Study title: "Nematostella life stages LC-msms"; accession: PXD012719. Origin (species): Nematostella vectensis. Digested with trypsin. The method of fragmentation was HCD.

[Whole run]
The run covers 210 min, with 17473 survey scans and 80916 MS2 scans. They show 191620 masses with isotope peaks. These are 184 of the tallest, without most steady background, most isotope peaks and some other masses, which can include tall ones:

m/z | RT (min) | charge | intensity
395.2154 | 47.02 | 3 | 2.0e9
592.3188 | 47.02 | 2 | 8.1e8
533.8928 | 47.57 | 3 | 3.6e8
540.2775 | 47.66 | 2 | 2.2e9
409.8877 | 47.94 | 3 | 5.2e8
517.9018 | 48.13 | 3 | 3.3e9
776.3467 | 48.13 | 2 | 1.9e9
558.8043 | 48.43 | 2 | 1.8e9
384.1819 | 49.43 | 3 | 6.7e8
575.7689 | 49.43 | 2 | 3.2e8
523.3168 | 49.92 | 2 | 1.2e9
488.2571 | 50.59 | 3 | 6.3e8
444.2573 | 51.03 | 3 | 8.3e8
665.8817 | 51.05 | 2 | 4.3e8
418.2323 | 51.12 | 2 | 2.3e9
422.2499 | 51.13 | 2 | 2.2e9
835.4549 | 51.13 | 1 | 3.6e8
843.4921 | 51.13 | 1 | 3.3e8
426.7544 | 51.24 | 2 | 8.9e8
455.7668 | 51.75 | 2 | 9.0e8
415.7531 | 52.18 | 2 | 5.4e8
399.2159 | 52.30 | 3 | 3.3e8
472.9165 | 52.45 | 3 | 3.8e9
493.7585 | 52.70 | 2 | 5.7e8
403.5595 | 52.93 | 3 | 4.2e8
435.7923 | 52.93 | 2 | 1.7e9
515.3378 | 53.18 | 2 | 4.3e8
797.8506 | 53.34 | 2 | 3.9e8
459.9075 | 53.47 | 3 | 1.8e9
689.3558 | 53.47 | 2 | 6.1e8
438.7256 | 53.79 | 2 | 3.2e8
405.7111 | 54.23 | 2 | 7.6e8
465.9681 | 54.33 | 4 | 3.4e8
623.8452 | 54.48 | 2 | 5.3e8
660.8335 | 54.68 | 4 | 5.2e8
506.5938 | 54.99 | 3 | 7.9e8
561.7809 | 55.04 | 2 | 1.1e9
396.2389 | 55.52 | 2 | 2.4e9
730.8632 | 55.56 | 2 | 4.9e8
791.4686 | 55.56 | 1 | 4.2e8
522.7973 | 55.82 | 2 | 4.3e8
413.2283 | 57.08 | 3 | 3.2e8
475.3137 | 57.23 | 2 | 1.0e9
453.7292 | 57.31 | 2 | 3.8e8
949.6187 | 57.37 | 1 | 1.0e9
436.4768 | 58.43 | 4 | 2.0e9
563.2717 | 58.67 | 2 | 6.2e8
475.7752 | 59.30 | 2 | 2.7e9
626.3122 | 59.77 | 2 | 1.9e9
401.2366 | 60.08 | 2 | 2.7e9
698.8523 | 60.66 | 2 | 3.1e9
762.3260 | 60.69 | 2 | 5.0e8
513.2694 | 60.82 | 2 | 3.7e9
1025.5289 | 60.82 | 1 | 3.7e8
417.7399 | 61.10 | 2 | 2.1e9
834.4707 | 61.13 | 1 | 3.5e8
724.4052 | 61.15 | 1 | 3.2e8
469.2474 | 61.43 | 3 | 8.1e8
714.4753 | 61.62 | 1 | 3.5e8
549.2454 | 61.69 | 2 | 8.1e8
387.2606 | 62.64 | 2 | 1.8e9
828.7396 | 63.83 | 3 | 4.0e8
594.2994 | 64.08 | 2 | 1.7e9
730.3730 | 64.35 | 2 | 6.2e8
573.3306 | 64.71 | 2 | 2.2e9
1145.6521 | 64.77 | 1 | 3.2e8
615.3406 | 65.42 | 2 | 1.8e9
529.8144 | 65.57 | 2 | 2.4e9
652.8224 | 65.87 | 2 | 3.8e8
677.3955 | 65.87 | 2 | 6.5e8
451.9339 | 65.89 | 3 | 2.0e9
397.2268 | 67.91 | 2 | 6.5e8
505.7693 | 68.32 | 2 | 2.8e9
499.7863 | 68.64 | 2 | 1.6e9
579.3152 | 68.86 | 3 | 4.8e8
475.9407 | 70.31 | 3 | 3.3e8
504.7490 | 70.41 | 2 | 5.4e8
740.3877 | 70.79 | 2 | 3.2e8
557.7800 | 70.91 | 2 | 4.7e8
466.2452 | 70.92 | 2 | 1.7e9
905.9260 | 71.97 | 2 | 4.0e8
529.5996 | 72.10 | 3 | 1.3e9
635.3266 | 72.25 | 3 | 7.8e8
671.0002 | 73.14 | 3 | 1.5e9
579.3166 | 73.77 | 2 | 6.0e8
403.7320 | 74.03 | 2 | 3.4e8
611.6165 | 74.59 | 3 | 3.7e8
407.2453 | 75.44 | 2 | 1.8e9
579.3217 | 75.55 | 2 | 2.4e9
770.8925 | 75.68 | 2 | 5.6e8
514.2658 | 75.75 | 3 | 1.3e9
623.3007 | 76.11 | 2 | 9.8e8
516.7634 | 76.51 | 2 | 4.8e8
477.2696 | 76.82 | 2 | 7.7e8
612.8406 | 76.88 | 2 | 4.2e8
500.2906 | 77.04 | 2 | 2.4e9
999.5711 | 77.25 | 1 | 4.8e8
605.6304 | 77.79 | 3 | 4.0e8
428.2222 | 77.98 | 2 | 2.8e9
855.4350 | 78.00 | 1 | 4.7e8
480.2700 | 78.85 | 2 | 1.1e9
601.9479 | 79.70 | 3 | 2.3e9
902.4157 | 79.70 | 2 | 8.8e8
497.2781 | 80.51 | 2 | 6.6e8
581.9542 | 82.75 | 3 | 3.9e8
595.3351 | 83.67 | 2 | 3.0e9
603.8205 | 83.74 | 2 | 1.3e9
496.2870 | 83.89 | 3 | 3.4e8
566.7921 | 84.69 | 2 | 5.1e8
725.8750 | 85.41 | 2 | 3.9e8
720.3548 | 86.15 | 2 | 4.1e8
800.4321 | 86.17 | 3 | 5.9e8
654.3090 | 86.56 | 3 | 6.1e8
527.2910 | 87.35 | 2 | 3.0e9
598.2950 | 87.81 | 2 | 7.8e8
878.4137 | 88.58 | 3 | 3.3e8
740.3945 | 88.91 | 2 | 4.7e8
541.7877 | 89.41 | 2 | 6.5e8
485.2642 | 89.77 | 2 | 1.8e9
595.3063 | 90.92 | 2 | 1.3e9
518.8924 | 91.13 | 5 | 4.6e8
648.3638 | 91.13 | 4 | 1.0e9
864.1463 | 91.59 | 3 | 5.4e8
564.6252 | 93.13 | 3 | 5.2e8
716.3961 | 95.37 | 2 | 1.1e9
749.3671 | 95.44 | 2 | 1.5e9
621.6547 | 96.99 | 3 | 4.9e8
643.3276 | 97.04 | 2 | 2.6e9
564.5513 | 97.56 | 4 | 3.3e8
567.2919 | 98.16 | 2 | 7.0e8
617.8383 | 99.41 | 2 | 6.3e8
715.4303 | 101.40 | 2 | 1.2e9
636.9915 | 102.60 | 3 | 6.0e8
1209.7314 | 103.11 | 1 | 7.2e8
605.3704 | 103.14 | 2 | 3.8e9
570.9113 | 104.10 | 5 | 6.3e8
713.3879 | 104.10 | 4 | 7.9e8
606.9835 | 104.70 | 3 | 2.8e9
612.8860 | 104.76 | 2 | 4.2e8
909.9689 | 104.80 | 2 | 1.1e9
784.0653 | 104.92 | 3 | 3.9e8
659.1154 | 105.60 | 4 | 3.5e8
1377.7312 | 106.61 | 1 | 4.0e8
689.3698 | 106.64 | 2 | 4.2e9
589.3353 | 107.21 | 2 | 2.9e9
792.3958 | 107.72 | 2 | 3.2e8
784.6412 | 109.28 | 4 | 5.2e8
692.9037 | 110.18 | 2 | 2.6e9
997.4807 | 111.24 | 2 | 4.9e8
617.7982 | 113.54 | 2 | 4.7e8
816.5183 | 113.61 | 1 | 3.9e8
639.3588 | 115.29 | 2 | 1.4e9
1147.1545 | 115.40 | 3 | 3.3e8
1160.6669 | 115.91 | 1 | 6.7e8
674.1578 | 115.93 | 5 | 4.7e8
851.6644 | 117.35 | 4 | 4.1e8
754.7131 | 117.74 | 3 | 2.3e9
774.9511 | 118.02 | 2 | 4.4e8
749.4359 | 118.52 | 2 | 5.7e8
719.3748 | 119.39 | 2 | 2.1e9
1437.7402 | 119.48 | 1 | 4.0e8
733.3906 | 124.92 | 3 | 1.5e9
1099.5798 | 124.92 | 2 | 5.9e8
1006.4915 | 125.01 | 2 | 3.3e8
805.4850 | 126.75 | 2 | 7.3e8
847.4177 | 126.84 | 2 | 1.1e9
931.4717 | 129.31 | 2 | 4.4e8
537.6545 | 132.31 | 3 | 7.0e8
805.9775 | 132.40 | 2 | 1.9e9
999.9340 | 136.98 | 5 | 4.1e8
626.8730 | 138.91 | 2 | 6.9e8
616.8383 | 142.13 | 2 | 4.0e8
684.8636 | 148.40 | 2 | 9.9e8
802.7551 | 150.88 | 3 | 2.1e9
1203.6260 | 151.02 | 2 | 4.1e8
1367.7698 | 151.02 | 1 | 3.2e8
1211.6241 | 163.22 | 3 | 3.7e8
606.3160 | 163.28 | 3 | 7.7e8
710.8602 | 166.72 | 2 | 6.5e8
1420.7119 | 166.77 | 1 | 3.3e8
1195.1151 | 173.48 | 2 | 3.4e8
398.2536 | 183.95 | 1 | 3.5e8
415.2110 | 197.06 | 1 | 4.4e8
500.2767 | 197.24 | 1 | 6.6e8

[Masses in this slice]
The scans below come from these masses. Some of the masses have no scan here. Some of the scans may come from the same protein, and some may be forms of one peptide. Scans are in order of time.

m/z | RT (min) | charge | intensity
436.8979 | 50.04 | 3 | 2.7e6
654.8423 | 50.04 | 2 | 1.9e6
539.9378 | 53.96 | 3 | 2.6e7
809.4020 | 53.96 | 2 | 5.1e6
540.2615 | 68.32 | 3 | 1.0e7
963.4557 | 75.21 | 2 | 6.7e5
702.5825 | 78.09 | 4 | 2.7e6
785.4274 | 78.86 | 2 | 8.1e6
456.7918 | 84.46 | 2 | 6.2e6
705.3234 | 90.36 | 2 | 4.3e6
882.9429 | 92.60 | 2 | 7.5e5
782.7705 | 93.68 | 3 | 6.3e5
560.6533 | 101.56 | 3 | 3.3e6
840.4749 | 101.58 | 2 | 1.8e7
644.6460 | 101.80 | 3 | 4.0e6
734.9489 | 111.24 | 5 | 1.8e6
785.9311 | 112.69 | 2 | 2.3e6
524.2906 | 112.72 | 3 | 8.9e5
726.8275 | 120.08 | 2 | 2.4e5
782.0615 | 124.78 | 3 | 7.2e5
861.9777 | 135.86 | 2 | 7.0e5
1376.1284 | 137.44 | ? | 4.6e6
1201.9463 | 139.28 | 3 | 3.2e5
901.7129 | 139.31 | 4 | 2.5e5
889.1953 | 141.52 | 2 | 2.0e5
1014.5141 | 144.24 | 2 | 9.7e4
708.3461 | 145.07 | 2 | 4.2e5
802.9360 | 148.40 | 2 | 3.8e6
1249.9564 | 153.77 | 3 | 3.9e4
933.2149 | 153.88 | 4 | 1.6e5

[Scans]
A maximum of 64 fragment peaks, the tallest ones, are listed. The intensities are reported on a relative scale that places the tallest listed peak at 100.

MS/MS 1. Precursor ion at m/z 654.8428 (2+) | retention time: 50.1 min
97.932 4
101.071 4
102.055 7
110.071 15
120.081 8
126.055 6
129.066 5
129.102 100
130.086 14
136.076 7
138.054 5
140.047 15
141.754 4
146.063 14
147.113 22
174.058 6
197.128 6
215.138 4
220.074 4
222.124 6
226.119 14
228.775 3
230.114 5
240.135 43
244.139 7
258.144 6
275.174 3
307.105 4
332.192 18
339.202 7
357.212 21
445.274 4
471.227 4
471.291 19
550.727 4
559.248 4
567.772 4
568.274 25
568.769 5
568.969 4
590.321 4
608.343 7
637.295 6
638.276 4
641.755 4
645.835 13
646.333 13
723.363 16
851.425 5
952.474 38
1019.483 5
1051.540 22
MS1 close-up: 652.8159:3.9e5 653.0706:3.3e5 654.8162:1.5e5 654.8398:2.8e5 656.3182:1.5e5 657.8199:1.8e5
Matched peaks:
147.113  y1 +K
275.174  y3 +GA
332.192  y4 +G
445.274  y5 +L
608.343  y6 +Y
723.363  y7 +D
851.425  y8 +Q
952.474  y9 +T
1051.540  y10 +V
590.321  y11^2+ +K
258.144  b2 +EK
357.212  b3 +V
129.102  y1-H2O
130.086  y1-NH3
240.135  b2-H2O
339.202  b3-H2O
102.055  a1
645.835  prec-H2O^2+
646.333  prec-NH3^2+
129.066  int(GA)
230.114  int(TQ)
101.071  imm. Q
136.076  imm. Y
ID: EKVTQDYLGGAK
Confidence: 99%
From: Propionyl-CoA carboxylase beta chain, mitochondrial (NEMVEDRAFT_v1g188859, A7SED5)

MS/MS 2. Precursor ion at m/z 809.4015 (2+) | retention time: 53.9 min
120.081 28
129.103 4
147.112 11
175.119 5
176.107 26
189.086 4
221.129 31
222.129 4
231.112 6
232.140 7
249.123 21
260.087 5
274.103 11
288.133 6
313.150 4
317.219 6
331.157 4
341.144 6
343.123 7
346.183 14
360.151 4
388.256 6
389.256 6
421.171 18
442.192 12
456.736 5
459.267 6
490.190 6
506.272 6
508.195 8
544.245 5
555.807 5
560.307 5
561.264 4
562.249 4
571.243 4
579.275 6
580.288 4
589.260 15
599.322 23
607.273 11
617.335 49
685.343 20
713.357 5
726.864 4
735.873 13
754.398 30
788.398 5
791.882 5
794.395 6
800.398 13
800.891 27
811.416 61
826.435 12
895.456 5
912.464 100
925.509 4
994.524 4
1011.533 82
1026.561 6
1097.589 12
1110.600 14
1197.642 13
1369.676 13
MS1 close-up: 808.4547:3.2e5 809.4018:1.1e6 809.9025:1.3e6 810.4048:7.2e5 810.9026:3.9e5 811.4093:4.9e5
Matched peaks:
175.119  y1 +R
232.140  y2 +G
346.183  y3 +N
459.267  y4 +I
617.335  y6 +GT
754.398  y7 +H
811.416  y8 +G
912.464  y9 +T
456.736  y9^2+
1011.533  y10 +V
506.272  y10^2+
1110.600  y11 +V
555.807  y11^2+
1197.642  y12 +S
599.322  y12^2+
1369.676  y14 +GD
685.343  y14^2+
735.873  y15^2+ +T
249.123  b2 +FT
421.171  b4 +GD
607.273  b6 +SV
794.395  y8-NH3
726.864  y15-H2O^2+
231.112  b2-H2O
288.133  b3-H2O
490.190  b5-H2O
589.260  b6-H2O
221.129  a2
579.275  a6
800.398  prec-H2O^2+
800.891  prec-NH3^2+
260.087  int(GDS)
274.103  int(TGD)
120.081  imm. F
ID: FTGDSVVTGHGTINGR
Confidence: 99%
From: Propionyl-CoA carboxylase beta chain, mitochondrial (NEMVEDRAFT_v1g188859, A7SED5)

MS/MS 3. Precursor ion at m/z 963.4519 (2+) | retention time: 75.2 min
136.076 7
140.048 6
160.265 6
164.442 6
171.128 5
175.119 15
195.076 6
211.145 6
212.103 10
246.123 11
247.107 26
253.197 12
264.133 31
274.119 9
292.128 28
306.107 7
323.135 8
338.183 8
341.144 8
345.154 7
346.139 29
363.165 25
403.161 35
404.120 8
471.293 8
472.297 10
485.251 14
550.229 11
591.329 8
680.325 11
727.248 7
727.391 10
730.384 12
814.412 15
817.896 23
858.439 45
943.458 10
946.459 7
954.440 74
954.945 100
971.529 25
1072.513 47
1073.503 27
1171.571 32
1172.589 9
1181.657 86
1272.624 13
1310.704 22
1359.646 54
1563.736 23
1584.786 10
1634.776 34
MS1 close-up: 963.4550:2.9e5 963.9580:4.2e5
Matched peaks:
175.119  y1 +R
338.183  y2 +Y
485.251  y3 +F
727.391  y5 +NK
814.412  y6 +S
943.458  y7 +E
1072.513  y8 +E
1171.571  y9 +V
1272.624  y10 +T
1359.646  y11 +S
680.325  y11^2+
1563.736  y13 +GF
1634.776  y14 +A
817.896  y14^2+
292.128  b2 +QY
363.165  b3 +A
274.119  b2-H2O
345.154  b3-H2O
346.139  b3-NH3
403.161  b4-NH3
550.229  b5-NH3
264.133  a2
954.440  prec-H2O^2+
954.945  prec-NH3^2+
136.076  imm. Y
ID: QYAGFSTVEESNKFYR
Confidence: 99%
From: methylmalonyl-CoA mutase (NEMVEDRAFT_v1g238314, A7RHJ6)

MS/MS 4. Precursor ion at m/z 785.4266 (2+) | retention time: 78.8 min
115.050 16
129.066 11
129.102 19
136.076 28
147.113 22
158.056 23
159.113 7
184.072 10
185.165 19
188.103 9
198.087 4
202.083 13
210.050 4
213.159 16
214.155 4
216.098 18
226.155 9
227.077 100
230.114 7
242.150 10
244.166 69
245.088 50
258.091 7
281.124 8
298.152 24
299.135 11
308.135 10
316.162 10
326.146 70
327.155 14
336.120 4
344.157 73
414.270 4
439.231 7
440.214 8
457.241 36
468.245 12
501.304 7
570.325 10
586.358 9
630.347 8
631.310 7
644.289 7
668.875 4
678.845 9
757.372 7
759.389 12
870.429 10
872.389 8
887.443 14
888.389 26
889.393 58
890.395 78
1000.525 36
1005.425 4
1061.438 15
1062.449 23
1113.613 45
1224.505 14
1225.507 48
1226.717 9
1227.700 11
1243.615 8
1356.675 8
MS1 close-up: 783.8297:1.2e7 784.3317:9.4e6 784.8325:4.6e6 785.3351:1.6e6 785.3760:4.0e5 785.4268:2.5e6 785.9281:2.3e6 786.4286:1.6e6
Matched peaks:
147.113  y1 +K
244.166  y2 +P
414.270  y4 +GI
501.304  y5 +S
630.347  y6 +E
759.389  y7 +E
887.443  y8 +Q
1000.525  y9 +L
1113.613  y10 +I
216.098  b2 +NT
344.157  b3 +Q
457.241  b4 +I
570.325  b5 +I
129.102  y1-H2O
226.155  y2-H2O
870.429  y8-NH3
668.875  y12-H2O^2+
198.087  b2-H2O
326.146  b3-H2O
439.231  b4-H2O
440.214  b4-NH3
188.103  a2
316.162  a3
ID: NTQIILQEESGIPK
Confidence: 99%
From: methylmalonyl-CoA mutase (NEMVEDRAFT_v1g238314, A7RHJ6)

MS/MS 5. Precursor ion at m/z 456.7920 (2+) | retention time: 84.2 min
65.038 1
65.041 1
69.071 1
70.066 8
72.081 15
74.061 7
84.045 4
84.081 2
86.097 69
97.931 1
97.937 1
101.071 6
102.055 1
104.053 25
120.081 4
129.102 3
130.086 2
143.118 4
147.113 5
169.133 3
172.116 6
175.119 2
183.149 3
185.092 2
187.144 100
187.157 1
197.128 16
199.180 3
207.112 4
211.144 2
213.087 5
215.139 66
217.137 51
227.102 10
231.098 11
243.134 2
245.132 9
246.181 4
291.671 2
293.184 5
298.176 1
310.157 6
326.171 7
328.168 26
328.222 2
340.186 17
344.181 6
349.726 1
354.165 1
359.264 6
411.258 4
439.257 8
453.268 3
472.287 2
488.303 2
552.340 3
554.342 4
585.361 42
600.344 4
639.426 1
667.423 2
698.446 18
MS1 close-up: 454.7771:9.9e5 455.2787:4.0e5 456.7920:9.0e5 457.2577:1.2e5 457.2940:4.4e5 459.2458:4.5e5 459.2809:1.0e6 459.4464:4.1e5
Matched peaks:
147.113  y1 +K
246.181  y2 +V
359.264  y3 +L
488.303  y4 +E
585.361  y5 +P
293.184  y5^2+
698.446  y6 +I
349.726  y6^2+
215.139  b2 +TL
328.222  b3 +I
129.102  y1-H2O
130.086  y1-NH3
197.128  b2-H2O
74.061  a1
187.144  a2
183.149  int(IP-CO)
211.144  int(IP)
227.102  int(PE)
243.134  int(EL)
340.186  int(IPE)
439.257  int(PELV)
453.268  int(LIPE)
70.066  imm. P
72.081  imm. V
84.045  imm. E-H2O
84.081  imm. K-NH3
86.097  imm. L/I
102.055  imm. E
ID: TLIPELVK
Confidence: 99%
From: methylmalonyl-CoA mutase (NEMVEDRAFT_v1g238314, A7RHJ6)

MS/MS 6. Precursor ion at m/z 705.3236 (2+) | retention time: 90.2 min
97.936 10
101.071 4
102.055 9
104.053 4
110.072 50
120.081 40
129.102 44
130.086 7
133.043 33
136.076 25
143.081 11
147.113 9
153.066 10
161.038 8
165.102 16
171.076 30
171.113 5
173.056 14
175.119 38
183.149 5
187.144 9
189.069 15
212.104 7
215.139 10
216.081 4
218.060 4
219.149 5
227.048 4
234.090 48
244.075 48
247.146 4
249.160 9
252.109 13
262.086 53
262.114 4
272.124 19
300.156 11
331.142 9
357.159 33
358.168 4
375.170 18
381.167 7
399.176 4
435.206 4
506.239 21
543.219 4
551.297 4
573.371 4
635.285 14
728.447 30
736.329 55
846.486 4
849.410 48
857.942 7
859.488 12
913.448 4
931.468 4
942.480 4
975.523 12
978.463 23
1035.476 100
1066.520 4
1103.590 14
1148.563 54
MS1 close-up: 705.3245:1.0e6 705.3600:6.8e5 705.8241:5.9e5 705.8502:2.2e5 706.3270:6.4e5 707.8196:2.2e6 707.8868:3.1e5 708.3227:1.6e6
Matched peaks:
175.119  y1 +R
435.206  y3 +ME
506.239  y4 +A
635.285  y5 +E
736.329  y6 +T
849.410  y7 +I
978.463  y8 +E
1035.476  y9 +G
1148.563  y10 +L
262.086  b2 +C[Carbamidomethyl]T
375.170  b3 +L
244.075  b2-H2O
357.159  b3-H2O
543.219  b5-H2O
133.043  a1
234.090  a2
171.113  int(LG)
187.144  int(TL-CO)
215.139  int(TL)
300.156  int(LGE)
102.055  imm. E
104.053  imm. M
ID: C[Carbamidomethyl]TLGEITEAMER
Confidence: 99%
From: methylmalonyl-CoA mutase (NEMVEDRAFT_v1g238314, A7RHJ6)

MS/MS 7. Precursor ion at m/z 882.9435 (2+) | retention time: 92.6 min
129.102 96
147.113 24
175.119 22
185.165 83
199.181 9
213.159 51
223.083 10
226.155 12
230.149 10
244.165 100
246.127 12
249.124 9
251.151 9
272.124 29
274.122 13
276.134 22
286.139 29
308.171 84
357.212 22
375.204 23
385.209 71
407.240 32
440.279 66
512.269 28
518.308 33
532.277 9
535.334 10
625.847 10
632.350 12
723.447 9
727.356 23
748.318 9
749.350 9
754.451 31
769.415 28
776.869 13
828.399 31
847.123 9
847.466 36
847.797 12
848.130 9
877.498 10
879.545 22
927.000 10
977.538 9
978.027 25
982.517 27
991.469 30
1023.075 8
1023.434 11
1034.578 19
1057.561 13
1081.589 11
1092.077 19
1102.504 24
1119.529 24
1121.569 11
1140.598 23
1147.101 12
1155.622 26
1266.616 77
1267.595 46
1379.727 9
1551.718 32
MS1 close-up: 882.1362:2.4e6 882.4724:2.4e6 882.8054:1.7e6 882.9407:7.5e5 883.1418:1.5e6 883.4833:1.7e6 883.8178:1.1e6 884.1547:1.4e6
Matched peaks:
147.113  y1 +K
244.165  y2 +P
375.204  y3 +M
512.269  y4 +H
727.356  y6 +SQ
828.399  y7 +T
991.469  y8 +Y
1119.529  y9 +Q
1266.616  y10 +F
1551.718  y13 +GDI
213.159  b2 +IV
385.209  b4 +GD
129.102  y1-H2O
226.155  y2-H2O
1102.504  y9-NH3
185.165  a2
357.212  a4
272.124  int(VGD)
286.139  int(GDI)
ID: IVGDIFQYTSQHMPK picked at isotope +1
Confidence: 99%
From: methylmalonyl-CoA mutase (NEMVEDRAFT_v1g238314, A7RHJ6)

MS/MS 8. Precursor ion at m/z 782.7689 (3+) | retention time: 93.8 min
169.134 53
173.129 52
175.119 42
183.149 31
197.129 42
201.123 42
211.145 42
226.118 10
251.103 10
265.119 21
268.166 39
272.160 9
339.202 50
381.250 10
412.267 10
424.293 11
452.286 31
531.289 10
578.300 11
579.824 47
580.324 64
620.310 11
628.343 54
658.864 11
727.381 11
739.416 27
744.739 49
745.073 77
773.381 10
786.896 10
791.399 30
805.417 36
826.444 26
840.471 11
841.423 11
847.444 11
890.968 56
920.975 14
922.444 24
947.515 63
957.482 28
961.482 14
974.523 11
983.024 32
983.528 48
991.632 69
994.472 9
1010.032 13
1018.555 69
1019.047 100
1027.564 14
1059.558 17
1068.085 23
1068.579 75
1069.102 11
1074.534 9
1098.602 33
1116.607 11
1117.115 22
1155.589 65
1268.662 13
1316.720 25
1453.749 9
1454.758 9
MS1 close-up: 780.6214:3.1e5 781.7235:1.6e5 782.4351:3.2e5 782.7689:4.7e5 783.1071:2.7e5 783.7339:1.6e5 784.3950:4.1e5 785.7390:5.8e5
Matched peaks:
412.267  y3 +HKK
739.416  y7
840.471  y8 +T
1155.589  y11 +SNN
578.300  y11^2+
1268.662  y12 +I
1453.749  y14 +NA
727.381  y14^2+
826.444  y16^2+ +VV
890.968  y17^2+ +E
947.515  y18^2+ +I
983.024  y19^2+ +A
1018.555  y20^2+ +A
1068.085  y21^2+ +V
1116.607  y22^2+ +P
744.739  y22^3+
211.145  b2 +IP
381.250  b4 +VA
452.286  b5 +A
974.523  y19-NH3^2+
1010.032  y20-NH3^2+
1059.558  y21-NH3^2+
183.149  a2
424.293  a5
268.166  int(PVA)
272.160  int(AIS)
339.202  int(PVAA)
745.073  y22^3+ isotope
983.528  y19^2+ isotope
1068.579  y21^2+ isotope
1117.115  y22^2+ isotope
1454.758  y14 isotope
ID: IPVAAIEVVNAISNNTGGNVHKK picked at isotope +1
Confidence: 99%
From: methylmalonyl-CoA mutase (NEMVEDRAFT_v1g238314, A7RHJ6)

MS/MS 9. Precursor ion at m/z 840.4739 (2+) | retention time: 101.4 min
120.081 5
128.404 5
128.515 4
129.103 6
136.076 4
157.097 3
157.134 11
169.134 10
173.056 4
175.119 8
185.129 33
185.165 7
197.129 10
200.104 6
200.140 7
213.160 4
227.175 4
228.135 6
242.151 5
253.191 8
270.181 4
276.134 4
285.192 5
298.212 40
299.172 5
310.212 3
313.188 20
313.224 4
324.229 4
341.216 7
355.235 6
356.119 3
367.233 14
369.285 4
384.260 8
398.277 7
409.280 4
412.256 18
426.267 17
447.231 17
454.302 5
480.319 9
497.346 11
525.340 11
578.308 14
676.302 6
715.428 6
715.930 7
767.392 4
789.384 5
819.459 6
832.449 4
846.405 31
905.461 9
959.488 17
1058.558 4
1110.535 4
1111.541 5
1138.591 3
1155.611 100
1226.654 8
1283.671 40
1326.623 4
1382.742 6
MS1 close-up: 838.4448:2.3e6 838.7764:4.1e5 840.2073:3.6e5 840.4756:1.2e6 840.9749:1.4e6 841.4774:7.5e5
Matched peaks:
175.119  y1 +R
447.231  y5
676.302  y7 +ND
789.384  y8 +L
846.405  y9 +G
959.488  y10 +I
1058.558  y11 +V
1155.611  y12 +P
578.308  y12^2+
1226.654  y13 +A
1283.671  y14 +G
1382.742  y15 +V
185.129  b2 +AL
298.212  b3 +L
454.302  b5 +VG
525.340  b6 +A
1138.591  y12-NH3
157.134  a2
497.346  a6
129.103  int(VG-CO)
157.097  int(VG)
169.134  int(PV-CO)
185.165  int(LV-CO)
197.129  int(PV)
200.140  int(LN-CO)
213.160  int(LV)
227.175  int(LL)
228.135  int(LN)
270.181  int(LVG)
310.212  int(PVI)
341.216  int(LVGA)
367.233  int(PVIG)
480.319  int(PVIGL)
ID: ALLVGAPVIGLNDSGGAR
Confidence: 99%
From: Propionyl-CoA carboxylase beta chain, mitochondrial (NEMVEDRAFT_v1g188859, A7SED5)

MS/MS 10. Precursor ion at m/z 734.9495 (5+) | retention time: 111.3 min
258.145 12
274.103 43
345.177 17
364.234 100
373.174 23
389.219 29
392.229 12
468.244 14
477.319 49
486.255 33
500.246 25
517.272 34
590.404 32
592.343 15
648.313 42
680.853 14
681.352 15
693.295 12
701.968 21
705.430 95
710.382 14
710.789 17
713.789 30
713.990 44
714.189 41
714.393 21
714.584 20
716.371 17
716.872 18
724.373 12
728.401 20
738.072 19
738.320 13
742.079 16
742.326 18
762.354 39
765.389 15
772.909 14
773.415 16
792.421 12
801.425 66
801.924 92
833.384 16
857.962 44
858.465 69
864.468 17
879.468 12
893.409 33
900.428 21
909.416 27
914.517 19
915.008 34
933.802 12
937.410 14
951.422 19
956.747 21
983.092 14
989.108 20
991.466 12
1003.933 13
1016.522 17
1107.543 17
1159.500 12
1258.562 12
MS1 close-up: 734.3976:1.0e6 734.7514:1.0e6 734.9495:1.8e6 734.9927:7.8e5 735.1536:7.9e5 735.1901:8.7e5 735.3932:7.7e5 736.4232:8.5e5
Matched peaks:
389.219  y3 +NQK
517.272  y4 +Q
648.313  y5 +M
762.354  y6 +N
909.416  y7 +F
937.410  y22^3+
364.234  b3 +LHL
477.319  b4 +L
590.404  b5 +L
705.430  b6 +D
258.145  y2-NH3
500.246  y4-NH3
ID: LHLLLDPGSFVEYDKYVEHNC[Carbamidomethyl]TEFNMQNQK picked at isotope +2
Confidence: 85%
Also possible: none of these (15%)
From: Propionyl-CoA carboxylase beta chain, mitochondrial (NEMVEDRAFT_v1g188859, A7SED5)

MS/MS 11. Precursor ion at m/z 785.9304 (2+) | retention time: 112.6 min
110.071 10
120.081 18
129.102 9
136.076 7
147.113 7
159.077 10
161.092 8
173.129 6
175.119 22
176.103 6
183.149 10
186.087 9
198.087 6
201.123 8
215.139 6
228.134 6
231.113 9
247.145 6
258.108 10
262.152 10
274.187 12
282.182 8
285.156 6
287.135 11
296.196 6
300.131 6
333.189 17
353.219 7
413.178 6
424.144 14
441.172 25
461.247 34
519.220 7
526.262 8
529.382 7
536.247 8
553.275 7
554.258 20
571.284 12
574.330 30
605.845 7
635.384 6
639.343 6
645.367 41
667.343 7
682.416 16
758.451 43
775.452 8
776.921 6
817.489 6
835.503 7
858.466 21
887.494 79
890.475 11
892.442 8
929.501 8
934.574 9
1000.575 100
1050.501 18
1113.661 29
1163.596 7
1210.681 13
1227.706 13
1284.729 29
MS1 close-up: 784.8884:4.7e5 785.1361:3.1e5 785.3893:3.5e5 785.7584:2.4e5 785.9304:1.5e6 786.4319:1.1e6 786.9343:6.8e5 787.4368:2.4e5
Matched peaks:
175.119  y1 +R
262.152  y2 +S
333.189  y3 +A
461.247  y4 +Q
574.330  y5 +I
645.367  y6 +A
758.451  y7 +L
887.494  y8 +E
1000.575  y9 +L
1113.661  y10 +L
1227.706  y11 +N
1284.729  y12 +G
159.077  b2 +TG
287.135  b3 +Q
571.284  b6 +GNL
1210.681  y11-NH3
605.845  y11-NH3^2+
441.172  b5-NH3
553.275  b6-H2O
554.258  b6-NH3
667.343  b7-NH3
776.921  prec-H2O^2+
186.087  int(GQ)
228.134  int(NL)
285.156  int(GNL)
300.131  int(QGN)
ID: TGQGNLLELAIQASR
Confidence: 99%
From: methylmalonyl-CoA mutase (NEMVEDRAFT_v1g238314, A7RHJ6)

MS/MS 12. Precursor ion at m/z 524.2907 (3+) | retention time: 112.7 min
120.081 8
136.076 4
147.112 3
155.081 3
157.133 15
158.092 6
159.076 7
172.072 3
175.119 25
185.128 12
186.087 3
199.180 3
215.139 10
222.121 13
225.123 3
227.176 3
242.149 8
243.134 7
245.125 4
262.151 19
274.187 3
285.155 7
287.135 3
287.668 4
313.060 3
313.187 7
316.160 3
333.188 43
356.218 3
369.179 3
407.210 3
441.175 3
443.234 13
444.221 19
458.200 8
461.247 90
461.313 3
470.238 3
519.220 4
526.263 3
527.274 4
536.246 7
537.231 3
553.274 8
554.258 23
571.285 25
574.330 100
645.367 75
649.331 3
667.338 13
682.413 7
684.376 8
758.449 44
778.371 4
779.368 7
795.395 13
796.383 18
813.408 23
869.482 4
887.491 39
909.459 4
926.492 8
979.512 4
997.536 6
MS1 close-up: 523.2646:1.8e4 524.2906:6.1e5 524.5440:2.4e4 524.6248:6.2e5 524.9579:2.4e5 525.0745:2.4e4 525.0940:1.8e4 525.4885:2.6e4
Same neutral mass as scan 11, in a different charge state and at about the same time. Shared peaks include that scan's y1, y2, y3, y4, y5, y6, y7 and y8.
Matched peaks:
175.119  y1 +R
262.151  y2 +S
333.188  y3 +A
461.247  y4 +Q
574.330  y5 +I
287.668  y5^2+
645.367  y6 +A
758.449  y7 +L
887.491  y8 +E
159.076  b2 +TG
287.135  b3 +Q
458.200  b5 +GN
571.285  b6 +L
813.408  b8 +LE
926.492  b9 +L
997.536  b10 +A
158.092  y1-NH3
245.125  y2-NH3
316.160  y3-NH3
443.234  y4-H2O
444.221  y4-NH3
222.121  y4-H2O^2+
869.482  y8-H2O
441.175  b5-NH3
553.274  b6-H2O
554.258  b6-NH3
667.338  b7-NH3
795.395  b8-H2O
796.383  b8-NH3
909.459  b9-NH3
979.512  b10-H2O
157.133  int(LA-CO)
172.072  int(GN)
185.128  int(LA)
186.087  int(GQ)
199.180  int(LL-CO)
215.139  int(LE-CO)
225.123  int(LE-H2O)
227.176  int(LL)
242.149  int(IQ)
243.134  int(LE)
285.155  int(GNL)
313.187  int(AIQ)
356.218  int(LLE)
ID: TGQGNLLELAIQASR
Confidence: 99%
From: methylmalonyl-CoA mutase (NEMVEDRAFT_v1g238314, A7RHJ6)

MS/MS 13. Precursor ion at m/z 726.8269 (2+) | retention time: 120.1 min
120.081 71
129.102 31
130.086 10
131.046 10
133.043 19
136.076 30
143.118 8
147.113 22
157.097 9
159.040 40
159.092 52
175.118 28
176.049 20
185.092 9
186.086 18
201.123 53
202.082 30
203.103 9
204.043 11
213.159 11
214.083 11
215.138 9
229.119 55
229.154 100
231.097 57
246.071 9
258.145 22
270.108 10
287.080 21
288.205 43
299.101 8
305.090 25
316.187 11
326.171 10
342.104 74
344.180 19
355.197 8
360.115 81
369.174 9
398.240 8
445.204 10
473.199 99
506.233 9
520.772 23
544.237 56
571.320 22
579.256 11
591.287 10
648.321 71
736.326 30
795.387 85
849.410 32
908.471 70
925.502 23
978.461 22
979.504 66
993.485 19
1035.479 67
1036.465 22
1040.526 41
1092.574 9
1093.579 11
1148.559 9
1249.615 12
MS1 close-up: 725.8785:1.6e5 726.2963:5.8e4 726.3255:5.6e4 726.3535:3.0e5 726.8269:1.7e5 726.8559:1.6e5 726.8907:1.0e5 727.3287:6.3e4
Matched peaks:
175.118  y1 +R
506.233  y4 +AME
736.326  y6 +TE
849.410  y7 +I
978.461  y8 +E
1035.479  y9 +G
1148.559  y10 +L
1249.615  y11 +T
204.043  b1 +[Carbamyl]-C[Carbamidomethyl]
305.090  b2 +T
287.080  b2-H2O
176.049  a1
133.043  imm. C(cam)
ID: [Carbamyl]-C[Carbamidomethyl]TLGEITEAMER
Confidence: 40%
Also possible: none of these (60%)
From: methylmalonyl-CoA mutase (NEMVEDRAFT_v1g238314, A7RHJ6), if the peptide is right

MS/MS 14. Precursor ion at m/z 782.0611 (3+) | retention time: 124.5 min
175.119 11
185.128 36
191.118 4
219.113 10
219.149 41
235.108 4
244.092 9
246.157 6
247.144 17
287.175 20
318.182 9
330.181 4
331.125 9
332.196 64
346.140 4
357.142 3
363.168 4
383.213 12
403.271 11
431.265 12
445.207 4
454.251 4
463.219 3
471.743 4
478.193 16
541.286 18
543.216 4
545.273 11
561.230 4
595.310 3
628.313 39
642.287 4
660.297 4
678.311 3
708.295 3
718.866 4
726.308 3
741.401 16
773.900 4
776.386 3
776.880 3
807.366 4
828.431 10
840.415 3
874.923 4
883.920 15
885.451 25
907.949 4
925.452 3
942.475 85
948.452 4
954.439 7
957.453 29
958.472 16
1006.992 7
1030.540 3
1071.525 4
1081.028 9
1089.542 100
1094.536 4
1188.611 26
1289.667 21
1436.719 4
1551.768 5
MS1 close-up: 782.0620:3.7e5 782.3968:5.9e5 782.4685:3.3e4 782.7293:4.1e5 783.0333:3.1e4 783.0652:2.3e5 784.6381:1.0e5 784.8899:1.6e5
Matched peaks:
175.119  y1 +R
246.157  y2 +A
383.213  y3 +H
454.251  y4 +A
541.286  y5 +S
628.313  y6 +S
741.401  y7 +L
828.431  y8 +S
885.451  y9 +G
942.475  y10 +G
471.743  y10^2+
1089.542  y11 +F
545.273  y11^2+
1188.611  y12 +V
1289.667  y13 +T
1436.719  y14 +F
718.866  y14^2+
1551.768  y15 +D
776.386  y15^2+
840.415  y16^2+ +Q
883.920  y17^2+ +S
957.453  y18^2+ +F
1006.992  y19^2+ +V
185.128  b2 +LA
332.196  b3 +F
431.265  b4 +V
219.113  y4-NH3^2+
925.452  y10-NH3
463.219  y10-NH3^2+
1071.525  y11-H2O
874.923  y17-H2O^2+
948.452  y18-H2O^2+
403.271  a4
219.149  int(FV-CO)
235.108  int(FS)
244.092  int(QD)
247.144  int(FV)
318.182  int(AFV)
331.125  int(SQD)
363.168  int(FSQ)
478.193  int(FSQD)
ID: LAFVFSQDFTVFGGSLSSAHAR
Confidence: 99%
From: Propionyl-CoA carboxylase beta chain, mitochondrial (NEMVEDRAFT_v1g188859, A7SED5)

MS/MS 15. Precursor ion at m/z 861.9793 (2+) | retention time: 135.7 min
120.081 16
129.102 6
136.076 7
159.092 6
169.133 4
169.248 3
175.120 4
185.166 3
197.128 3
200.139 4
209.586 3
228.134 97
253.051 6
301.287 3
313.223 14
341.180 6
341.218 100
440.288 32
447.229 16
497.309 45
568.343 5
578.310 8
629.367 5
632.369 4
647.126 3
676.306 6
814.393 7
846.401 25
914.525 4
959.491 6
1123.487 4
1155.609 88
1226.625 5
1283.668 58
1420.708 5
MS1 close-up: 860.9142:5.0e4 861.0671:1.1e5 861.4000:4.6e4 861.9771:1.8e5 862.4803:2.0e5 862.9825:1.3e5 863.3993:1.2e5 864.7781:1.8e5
Against scan 9, the neutral mass is about 43.01 Da heavier. Shared peaks include scan 9's y1, y5, y7, y9, y10, y12, y12^2+ and y14. Moved by the same mass: that scan's b2 to 228.134, b3 to 341.218, b5 to 497.309, b6 to 568.343.
Matched peaks:
175.120  y1 +R
447.229  y5
676.306  y7 +ND
846.401  y9 +GL
959.491  y10 +I
1155.609  y12 +PV
578.310  y12^2+
1283.668  y14 +GA
228.134  b2 +[Carbamyl]-AL
341.218  b3 +L
440.288  b4 +V
497.309  b5 +G
568.343  b6 +A
200.139  a2
313.223  a3
169.133  int(PV-CO)
197.128  int(PV)
ID: [Carbamyl]-ALLVGAPVIGLNDSGGAR
Confidence: 90%
From: Propionyl-CoA carboxylase beta chain, mitochondrial (NEMVEDRAFT_v1g188859, A7SED5)

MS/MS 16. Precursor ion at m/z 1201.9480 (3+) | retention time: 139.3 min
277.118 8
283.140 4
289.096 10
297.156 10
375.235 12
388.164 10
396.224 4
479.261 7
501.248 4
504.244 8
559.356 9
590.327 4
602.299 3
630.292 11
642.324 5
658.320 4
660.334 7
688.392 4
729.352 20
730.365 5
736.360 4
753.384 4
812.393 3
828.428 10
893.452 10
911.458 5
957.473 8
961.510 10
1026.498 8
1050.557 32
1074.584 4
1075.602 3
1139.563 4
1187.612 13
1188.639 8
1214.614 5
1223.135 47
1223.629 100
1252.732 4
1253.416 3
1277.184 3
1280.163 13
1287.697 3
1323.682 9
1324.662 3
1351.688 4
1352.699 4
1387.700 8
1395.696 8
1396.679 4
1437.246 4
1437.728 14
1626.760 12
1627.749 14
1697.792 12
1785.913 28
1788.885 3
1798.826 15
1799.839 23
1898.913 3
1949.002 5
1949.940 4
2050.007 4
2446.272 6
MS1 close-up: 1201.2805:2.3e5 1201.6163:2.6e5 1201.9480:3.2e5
Matched peaks:
590.327  y5
753.384  y6 +Y
1050.557  y9 +PSI
1187.612  y10 +H
1785.913  y16
893.452  y16^2+
1949.002  y17 +Y
2050.007  y18 +T
1223.135  y22^2+
1387.700  y25^2+ +ESI
1437.246  y26^2+ +V
289.096  b3 +GAC[Carbamidomethyl]
388.164  b4 +V
501.248  b5 +L
630.292  b6 +E
729.352  b7 +V
828.428  b8 +V
957.473  b9 +E
736.360  y6-NH3
1214.614  y22-NH3^2+
1026.498  b10-H2O
1139.563  b11-H2O
602.299  a6
283.140  int(PQG)
396.224  int(IPQG)
660.334  int(PQGLTY)
1223.629  y22^2+ isotope
ID: GAC[Carbamidomethyl]VLEVVESIPQGLTYPSSEVVHPSIYSGWLK picked at isotope +2
Confidence: 75%
Also possible: GAC[Carbamidomethyl]VLEVVESIPQ[Deamidated]GLTYPSSEVVHPSIYSGWLK picked at isotope +1 (10%)
Deamidation and a 13C precursor both add about 1 Da.
From: PLD phosphodiesterase domain-containing protein (NEMVEDRAFT_v1g96298, A7RWQ4)

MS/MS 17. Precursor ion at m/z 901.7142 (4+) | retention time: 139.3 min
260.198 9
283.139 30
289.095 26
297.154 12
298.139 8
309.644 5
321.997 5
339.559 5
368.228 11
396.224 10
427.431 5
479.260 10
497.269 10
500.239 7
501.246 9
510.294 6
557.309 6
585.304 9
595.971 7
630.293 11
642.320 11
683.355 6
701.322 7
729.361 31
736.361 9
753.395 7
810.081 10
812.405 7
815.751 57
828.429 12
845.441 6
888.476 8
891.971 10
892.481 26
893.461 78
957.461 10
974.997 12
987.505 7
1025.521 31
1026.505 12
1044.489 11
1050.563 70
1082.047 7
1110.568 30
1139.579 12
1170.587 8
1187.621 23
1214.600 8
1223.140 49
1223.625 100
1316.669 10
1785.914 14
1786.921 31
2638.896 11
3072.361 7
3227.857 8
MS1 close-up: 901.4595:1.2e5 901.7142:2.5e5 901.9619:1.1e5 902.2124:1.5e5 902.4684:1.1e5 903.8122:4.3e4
Matched peaks:
260.198  y2 +LK
753.395  y6
1050.563  y9 +PSI
1187.621  y10 +H
1785.914  y16
893.461  y16^2+
595.971  y16^3+
974.997  y17^2+ +Y
1025.521  y18^2+ +T
1082.047  y19^2+ +L
1110.568  y20^2+ +G
1223.140  y22^2+ +PQ
815.751  y22^3+
289.095  b3 +GAC[Carbamidomethyl]
501.246  b5 +VL
630.293  b6 +E
729.361  b7 +V
828.429  b8 +V
957.461  b9 +E
1044.489  b10 +S
736.361  y6-NH3
1170.587  y10-NH3
585.304  y10-H2O^2+
1214.600  y22-NH3^2+
1026.505  b10-H2O
1139.579  b11-H2O
1316.669  b25-NH3^2+
283.139  int(PQG)
396.224  int(IPQG)
497.269  int(PQGLT)
1786.921  y16 isotope
ID: GAC[Carbamidomethyl]VLEVVESIPQGLTYPSSEVVHPSIYSGWLK picked at isotope +2
Confidence: 98%
From: PLD phosphodiesterase domain-containing protein (NEMVEDRAFT_v1g96298, A7RWQ4)

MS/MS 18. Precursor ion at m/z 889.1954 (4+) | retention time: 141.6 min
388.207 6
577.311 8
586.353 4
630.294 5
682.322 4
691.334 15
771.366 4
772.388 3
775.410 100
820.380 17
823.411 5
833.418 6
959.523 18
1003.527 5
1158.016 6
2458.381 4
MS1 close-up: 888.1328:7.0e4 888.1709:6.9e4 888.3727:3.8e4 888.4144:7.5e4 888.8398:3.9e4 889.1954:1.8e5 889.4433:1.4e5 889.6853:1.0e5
Matched peaks:
577.311  y5
775.410  y7 +PT
388.207  y7^2+
959.523  y9 +AL
771.366  b8-H2O
ID: TTIEAMAAVFGGTQSLHTNSFDEALALPTPFSAR picked at isotope +2
Confidence: 55%
Also possible: none of these (45%)
From: methylmalonyl-CoA mutase (NEMVEDRAFT_v1g238314, A7RHJ6), if the peptide is right

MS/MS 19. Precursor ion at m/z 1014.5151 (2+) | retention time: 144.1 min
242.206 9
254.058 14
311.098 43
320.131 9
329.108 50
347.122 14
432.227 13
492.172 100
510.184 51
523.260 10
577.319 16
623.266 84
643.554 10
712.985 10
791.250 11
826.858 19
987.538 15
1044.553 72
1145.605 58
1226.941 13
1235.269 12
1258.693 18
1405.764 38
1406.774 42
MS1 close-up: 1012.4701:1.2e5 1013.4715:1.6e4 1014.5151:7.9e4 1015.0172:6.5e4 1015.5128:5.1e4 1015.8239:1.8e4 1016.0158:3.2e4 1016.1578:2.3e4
Matched peaks:
577.319  y5
987.538  y9
1044.553  y10 +G
1145.605  y11 +T
1258.693  y12 +I
1405.764  y13 +F
347.122  b3 +[Carbamyl]-DTS
510.184  b4 +Y
623.266  b5 +L
329.108  b3-H2O
492.172  b4-H2O
1406.774  y13 isotope
ID: [Carbamyl]-DTSYLFITGPDVVETVTK
Confidence: 40%
Also possible: none of these (60%)
From: Propionyl-CoA carboxylase beta chain, mitochondrial (NEMVEDRAFT_v1g188859, A7SED5), if the peptide is right

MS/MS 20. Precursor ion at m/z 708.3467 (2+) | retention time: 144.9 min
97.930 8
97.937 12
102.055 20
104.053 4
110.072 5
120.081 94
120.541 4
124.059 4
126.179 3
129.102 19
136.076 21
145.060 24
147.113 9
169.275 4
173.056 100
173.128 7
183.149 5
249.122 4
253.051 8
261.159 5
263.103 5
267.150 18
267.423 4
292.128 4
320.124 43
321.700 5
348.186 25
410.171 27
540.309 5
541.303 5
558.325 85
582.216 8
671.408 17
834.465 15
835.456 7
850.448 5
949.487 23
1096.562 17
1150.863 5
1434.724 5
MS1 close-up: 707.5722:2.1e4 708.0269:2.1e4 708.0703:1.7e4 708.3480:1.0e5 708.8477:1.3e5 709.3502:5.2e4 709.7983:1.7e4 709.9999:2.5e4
Matched peaks:
147.113  y1 +K
261.159  y2 +N
348.186  y3 +S
558.325  y5 +PL
671.408  y6 +L
834.465  y7 +Y
949.487  y8 +D
1096.562  y9 +F
173.056  b1 +[Carbamyl]-E
320.124  b2 +F
582.216  b4 +FD
129.102  y1-H2O
540.309  y5-H2O
541.303  y5-NH3
145.060  a1
292.128  a2
263.103  int(FD)
410.171  int(FFD)
102.055  imm. E
120.081  imm. F
136.076  imm. Y
ID: [Carbamyl]-EFFDYLPLSNK
Confidence: 90%
From: Propionyl-CoA carboxylase beta chain, mitochondrial (NEMVEDRAFT_v1g188859, A7SED5)

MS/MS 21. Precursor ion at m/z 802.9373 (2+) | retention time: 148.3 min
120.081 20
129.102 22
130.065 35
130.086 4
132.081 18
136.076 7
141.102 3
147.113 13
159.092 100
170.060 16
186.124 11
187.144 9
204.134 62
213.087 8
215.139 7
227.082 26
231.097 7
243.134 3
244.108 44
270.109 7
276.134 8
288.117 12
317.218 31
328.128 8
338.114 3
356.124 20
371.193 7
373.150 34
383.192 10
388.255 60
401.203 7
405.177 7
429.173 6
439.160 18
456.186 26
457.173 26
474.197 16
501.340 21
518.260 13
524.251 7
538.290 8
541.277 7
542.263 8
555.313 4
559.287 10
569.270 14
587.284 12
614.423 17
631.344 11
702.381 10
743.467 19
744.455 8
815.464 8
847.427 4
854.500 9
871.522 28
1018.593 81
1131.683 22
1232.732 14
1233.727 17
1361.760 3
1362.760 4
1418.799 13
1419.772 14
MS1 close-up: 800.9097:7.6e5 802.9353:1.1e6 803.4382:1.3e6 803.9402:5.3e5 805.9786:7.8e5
Matched peaks:
147.113  y1 +K
204.134  y2 +G
317.218  y3 +L
388.255  y4 +A
501.340  y5 +I
614.423  y6 +L
743.467  y7 +E
871.522  y8 +Q
1018.593  y9 +F
1131.683  y10 +I
1232.732  y11 +T
1361.760  y12 +E
1418.799  y13 +G
244.108  b2 +WG
373.150  b3 +E
474.197  b4 +T
587.284  b5 +I
129.102  y1-H2O
130.086  y1-NH3
186.124  y2-H2O
854.500  y8-NH3
456.186  b4-H2O
569.270  b5-H2O
559.287  a5
187.144  int(TI-CO)
213.087  int(ET-H2O)
215.139  int(TI)
231.097  int(ET)
243.134  int(EL)
270.109  int(GET-H2O)
276.134  int(FQ)
288.117  int(GET)
371.193  int(QEL)
401.203  int(GETI)
405.177  int(FQE)
518.260  int(IFQE)
120.081  imm. F
159.092  imm. W
1233.727  y11 isotope
1362.760  y12 isotope
ID: WGETIFQELIALGK
Confidence: 99%
From: PLD phosphodiesterase domain-containing protein (NEMVEDRAFT_v1g96298, A7RWQ4)

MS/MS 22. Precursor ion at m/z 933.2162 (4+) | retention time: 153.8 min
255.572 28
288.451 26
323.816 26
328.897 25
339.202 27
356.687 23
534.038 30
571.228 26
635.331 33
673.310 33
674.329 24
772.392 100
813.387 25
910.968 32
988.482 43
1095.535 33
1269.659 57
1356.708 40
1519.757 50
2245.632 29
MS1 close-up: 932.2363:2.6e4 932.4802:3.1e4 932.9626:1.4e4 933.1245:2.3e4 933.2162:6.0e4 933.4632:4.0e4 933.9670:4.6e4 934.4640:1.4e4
Matched peaks:
988.482  y8
1269.659  y11 +PAI
635.331  y11^2+
1356.708  y12 +S
1519.757  y13 +Y
673.310  b7
772.392  b8 +V
339.202  int(PQI)
ID: NVESSGVVPQISLVMGPC[Carbamidomethyl]AGGAVYSPAITDFTFMVK picked at isotope +1
Confidence: 60%
Also possible: none of these (40%)
From: Propionyl-CoA carboxylase beta chain, mitochondrial (NEMVEDRAFT_v1g188859, A7SED5), if the peptide is right

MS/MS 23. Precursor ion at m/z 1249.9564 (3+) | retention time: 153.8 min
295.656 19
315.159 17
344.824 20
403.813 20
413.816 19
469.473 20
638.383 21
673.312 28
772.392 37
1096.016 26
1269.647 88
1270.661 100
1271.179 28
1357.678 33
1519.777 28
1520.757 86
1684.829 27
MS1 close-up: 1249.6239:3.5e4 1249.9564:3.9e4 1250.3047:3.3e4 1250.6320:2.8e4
Matched peaks:
1269.647  y11
1519.777  y13 +YS
673.312  b7
772.392  b8 +V
638.383  int(PQISLV)
1270.661  y11 isotope
ID: NVESSGVVPQISLVM[Oxidation]GPC[Carbamidomethyl]AGGAVYSPAITDFTFMVK picked at isotope +3
Confidence: 50%
Also possible: none of these (50%)
From: Propionyl-CoA carboxylase beta chain, mitochondrial (NEMVEDRAFT_v1g188859, A7SED5), if the peptide is right

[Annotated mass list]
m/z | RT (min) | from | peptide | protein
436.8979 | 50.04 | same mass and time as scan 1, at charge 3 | EKVTQDYLGGAK | Propionyl-CoA carboxylase beta chain, mitochondrial (A7SED5)
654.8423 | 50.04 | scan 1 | EKVTQDYLGGAK | Propionyl-CoA carboxylase beta chain, mitochondrial (A7SED5)
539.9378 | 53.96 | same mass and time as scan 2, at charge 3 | FTGDSVVTGHGTINGR | Propionyl-CoA carboxylase beta chain, mitochondrial (A7SED5)
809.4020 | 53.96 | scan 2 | FTGDSVVTGHGTINGR | Propionyl-CoA carboxylase beta chain, mitochondrial (A7SED5)
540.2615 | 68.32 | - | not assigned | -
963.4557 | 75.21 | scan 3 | QYAGFSTVEESNKFYR | methylmalonyl-CoA mutase (A7RHJ6)
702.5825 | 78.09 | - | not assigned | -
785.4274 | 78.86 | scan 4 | NTQIILQEESGIPK | methylmalonyl-CoA mutase (A7RHJ6)
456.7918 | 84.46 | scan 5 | TLIPELVK | methylmalonyl-CoA mutase (A7RHJ6)
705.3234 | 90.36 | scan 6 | C[Carbamidomethyl]TLGEITEAMER | methylmalonyl-CoA mutase (A7RHJ6)
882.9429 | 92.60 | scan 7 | IVGDIFQYTSQHMPK picked at isotope +1 | methylmalonyl-CoA mutase (A7RHJ6)
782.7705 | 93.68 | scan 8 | IPVAAIEVVNAISNNTGGNVHKK picked at isotope +1 | methylmalonyl-CoA mutase (A7RHJ6)
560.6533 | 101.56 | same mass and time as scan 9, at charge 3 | ALLVGAPVIGLNDSGGAR | Propionyl-CoA carboxylase beta chain, mitochondrial (A7SED5)
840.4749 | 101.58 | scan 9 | ALLVGAPVIGLNDSGGAR | Propionyl-CoA carboxylase beta chain, mitochondrial (A7SED5)
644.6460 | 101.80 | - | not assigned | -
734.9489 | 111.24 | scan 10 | LHLLLDPGSFVEYDKYVEHNC[Carbamidomethyl]TEFNMQNQK picked at isotope +2 | Propionyl-CoA carboxylase beta chain, mitochondrial (A7SED5)
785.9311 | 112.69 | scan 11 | TGQGNLLELAIQASR | methylmalonyl-CoA mutase (A7RHJ6)
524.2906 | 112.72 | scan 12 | TGQGNLLELAIQASR | methylmalonyl-CoA mutase (A7RHJ6)
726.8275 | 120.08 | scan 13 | [Carbamyl]-C[Carbamidomethyl]TLGEITEAMER (only a guess) | methylmalonyl-CoA mutase (A7RHJ6), if the peptide is right
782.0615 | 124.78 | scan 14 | LAFVFSQDFTVFGGSLSSAHAR | Propionyl-CoA carboxylase beta chain, mitochondrial (A7SED5)
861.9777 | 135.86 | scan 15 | [Carbamyl]-ALLVGAPVIGLNDSGGAR | Propionyl-CoA carboxylase beta chain, mitochondrial (A7SED5)
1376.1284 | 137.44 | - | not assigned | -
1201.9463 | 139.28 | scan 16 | GAC[Carbamidomethyl]VLEVVESIPQGLTYPSSEVVHPSIYSGWLK picked at isotope +2 (uncertain) | PLD phosphodiesterase domain-containing protein (A7RWQ4)
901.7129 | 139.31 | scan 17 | GAC[Carbamidomethyl]VLEVVESIPQGLTYPSSEVVHPSIYSGWLK picked at isotope +2 | PLD phosphodiesterase domain-containing protein (A7RWQ4)
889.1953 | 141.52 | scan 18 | TTIEAMAAVFGGTQSLHTNSFDEALALPTPFSAR picked at isotope +2 (uncertain) | methylmalonyl-CoA mutase (A7RHJ6), if the peptide is right
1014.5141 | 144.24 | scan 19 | [Carbamyl]-DTSYLFITGPDVVETVTK (only a guess) | Propionyl-CoA carboxylase beta chain, mitochondrial (A7SED5), if the peptide is right
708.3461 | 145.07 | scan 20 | [Carbamyl]-EFFDYLPLSNK | Propionyl-CoA carboxylase beta chain, mitochondrial (A7SED5)
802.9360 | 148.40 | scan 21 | WGETIFQELIALGK | PLD phosphodiesterase domain-containing protein (A7RWQ4)
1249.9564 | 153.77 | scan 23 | NVESSGVVPQISLVM[Oxidation]GPC[Carbamidomethyl]AGGAVYSPAITDFTFMVK picked at isotope +3 (only a guess) | Propionyl-CoA carboxylase beta chain, mitochondrial (A7SED5), if the peptide is right
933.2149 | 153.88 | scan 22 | NVESSGVVPQISLVMGPC[Carbamidomethyl]AGGAVYSPAITDFTFMVK picked at isotope +1 (uncertain) | Propionyl-CoA carboxylase beta chain, mitochondrial (A7SED5), if the peptide is right

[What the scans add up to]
- Scans 1, 2, 9, 10, 14, 15 and 20: 6 peptides of Propionyl-CoA carboxylase beta chain, mitochondrial (NEMVEDRAFT_v1g188859, A7SED5). These scans cover residues 80-147, 156-173, 245-256 and 281-291 of its 547 residues. Scans 19, 22 and 23 may belong here too.
- Scans 3, 4, 5, 6, 7, 8, 11 and 12: 7 peptides of methylmalonyl-CoA mutase (NEMVEDRAFT_v1g238314, A7RHJ6). These scans cover residues 104-119, 236-250, 454-467, 590-604, 607-618, 727-734 and 775-797 of its 800 residues. Scans 13 and 18 may belong here too.
- Scans 16, 17 and 21: 2 peptides of PLD phosphodiesterase domain-containing protein (NEMVEDRAFT_v1g96298, A7RWQ4). These scans cover residues 3-35 and 67-80 of its 309 residues.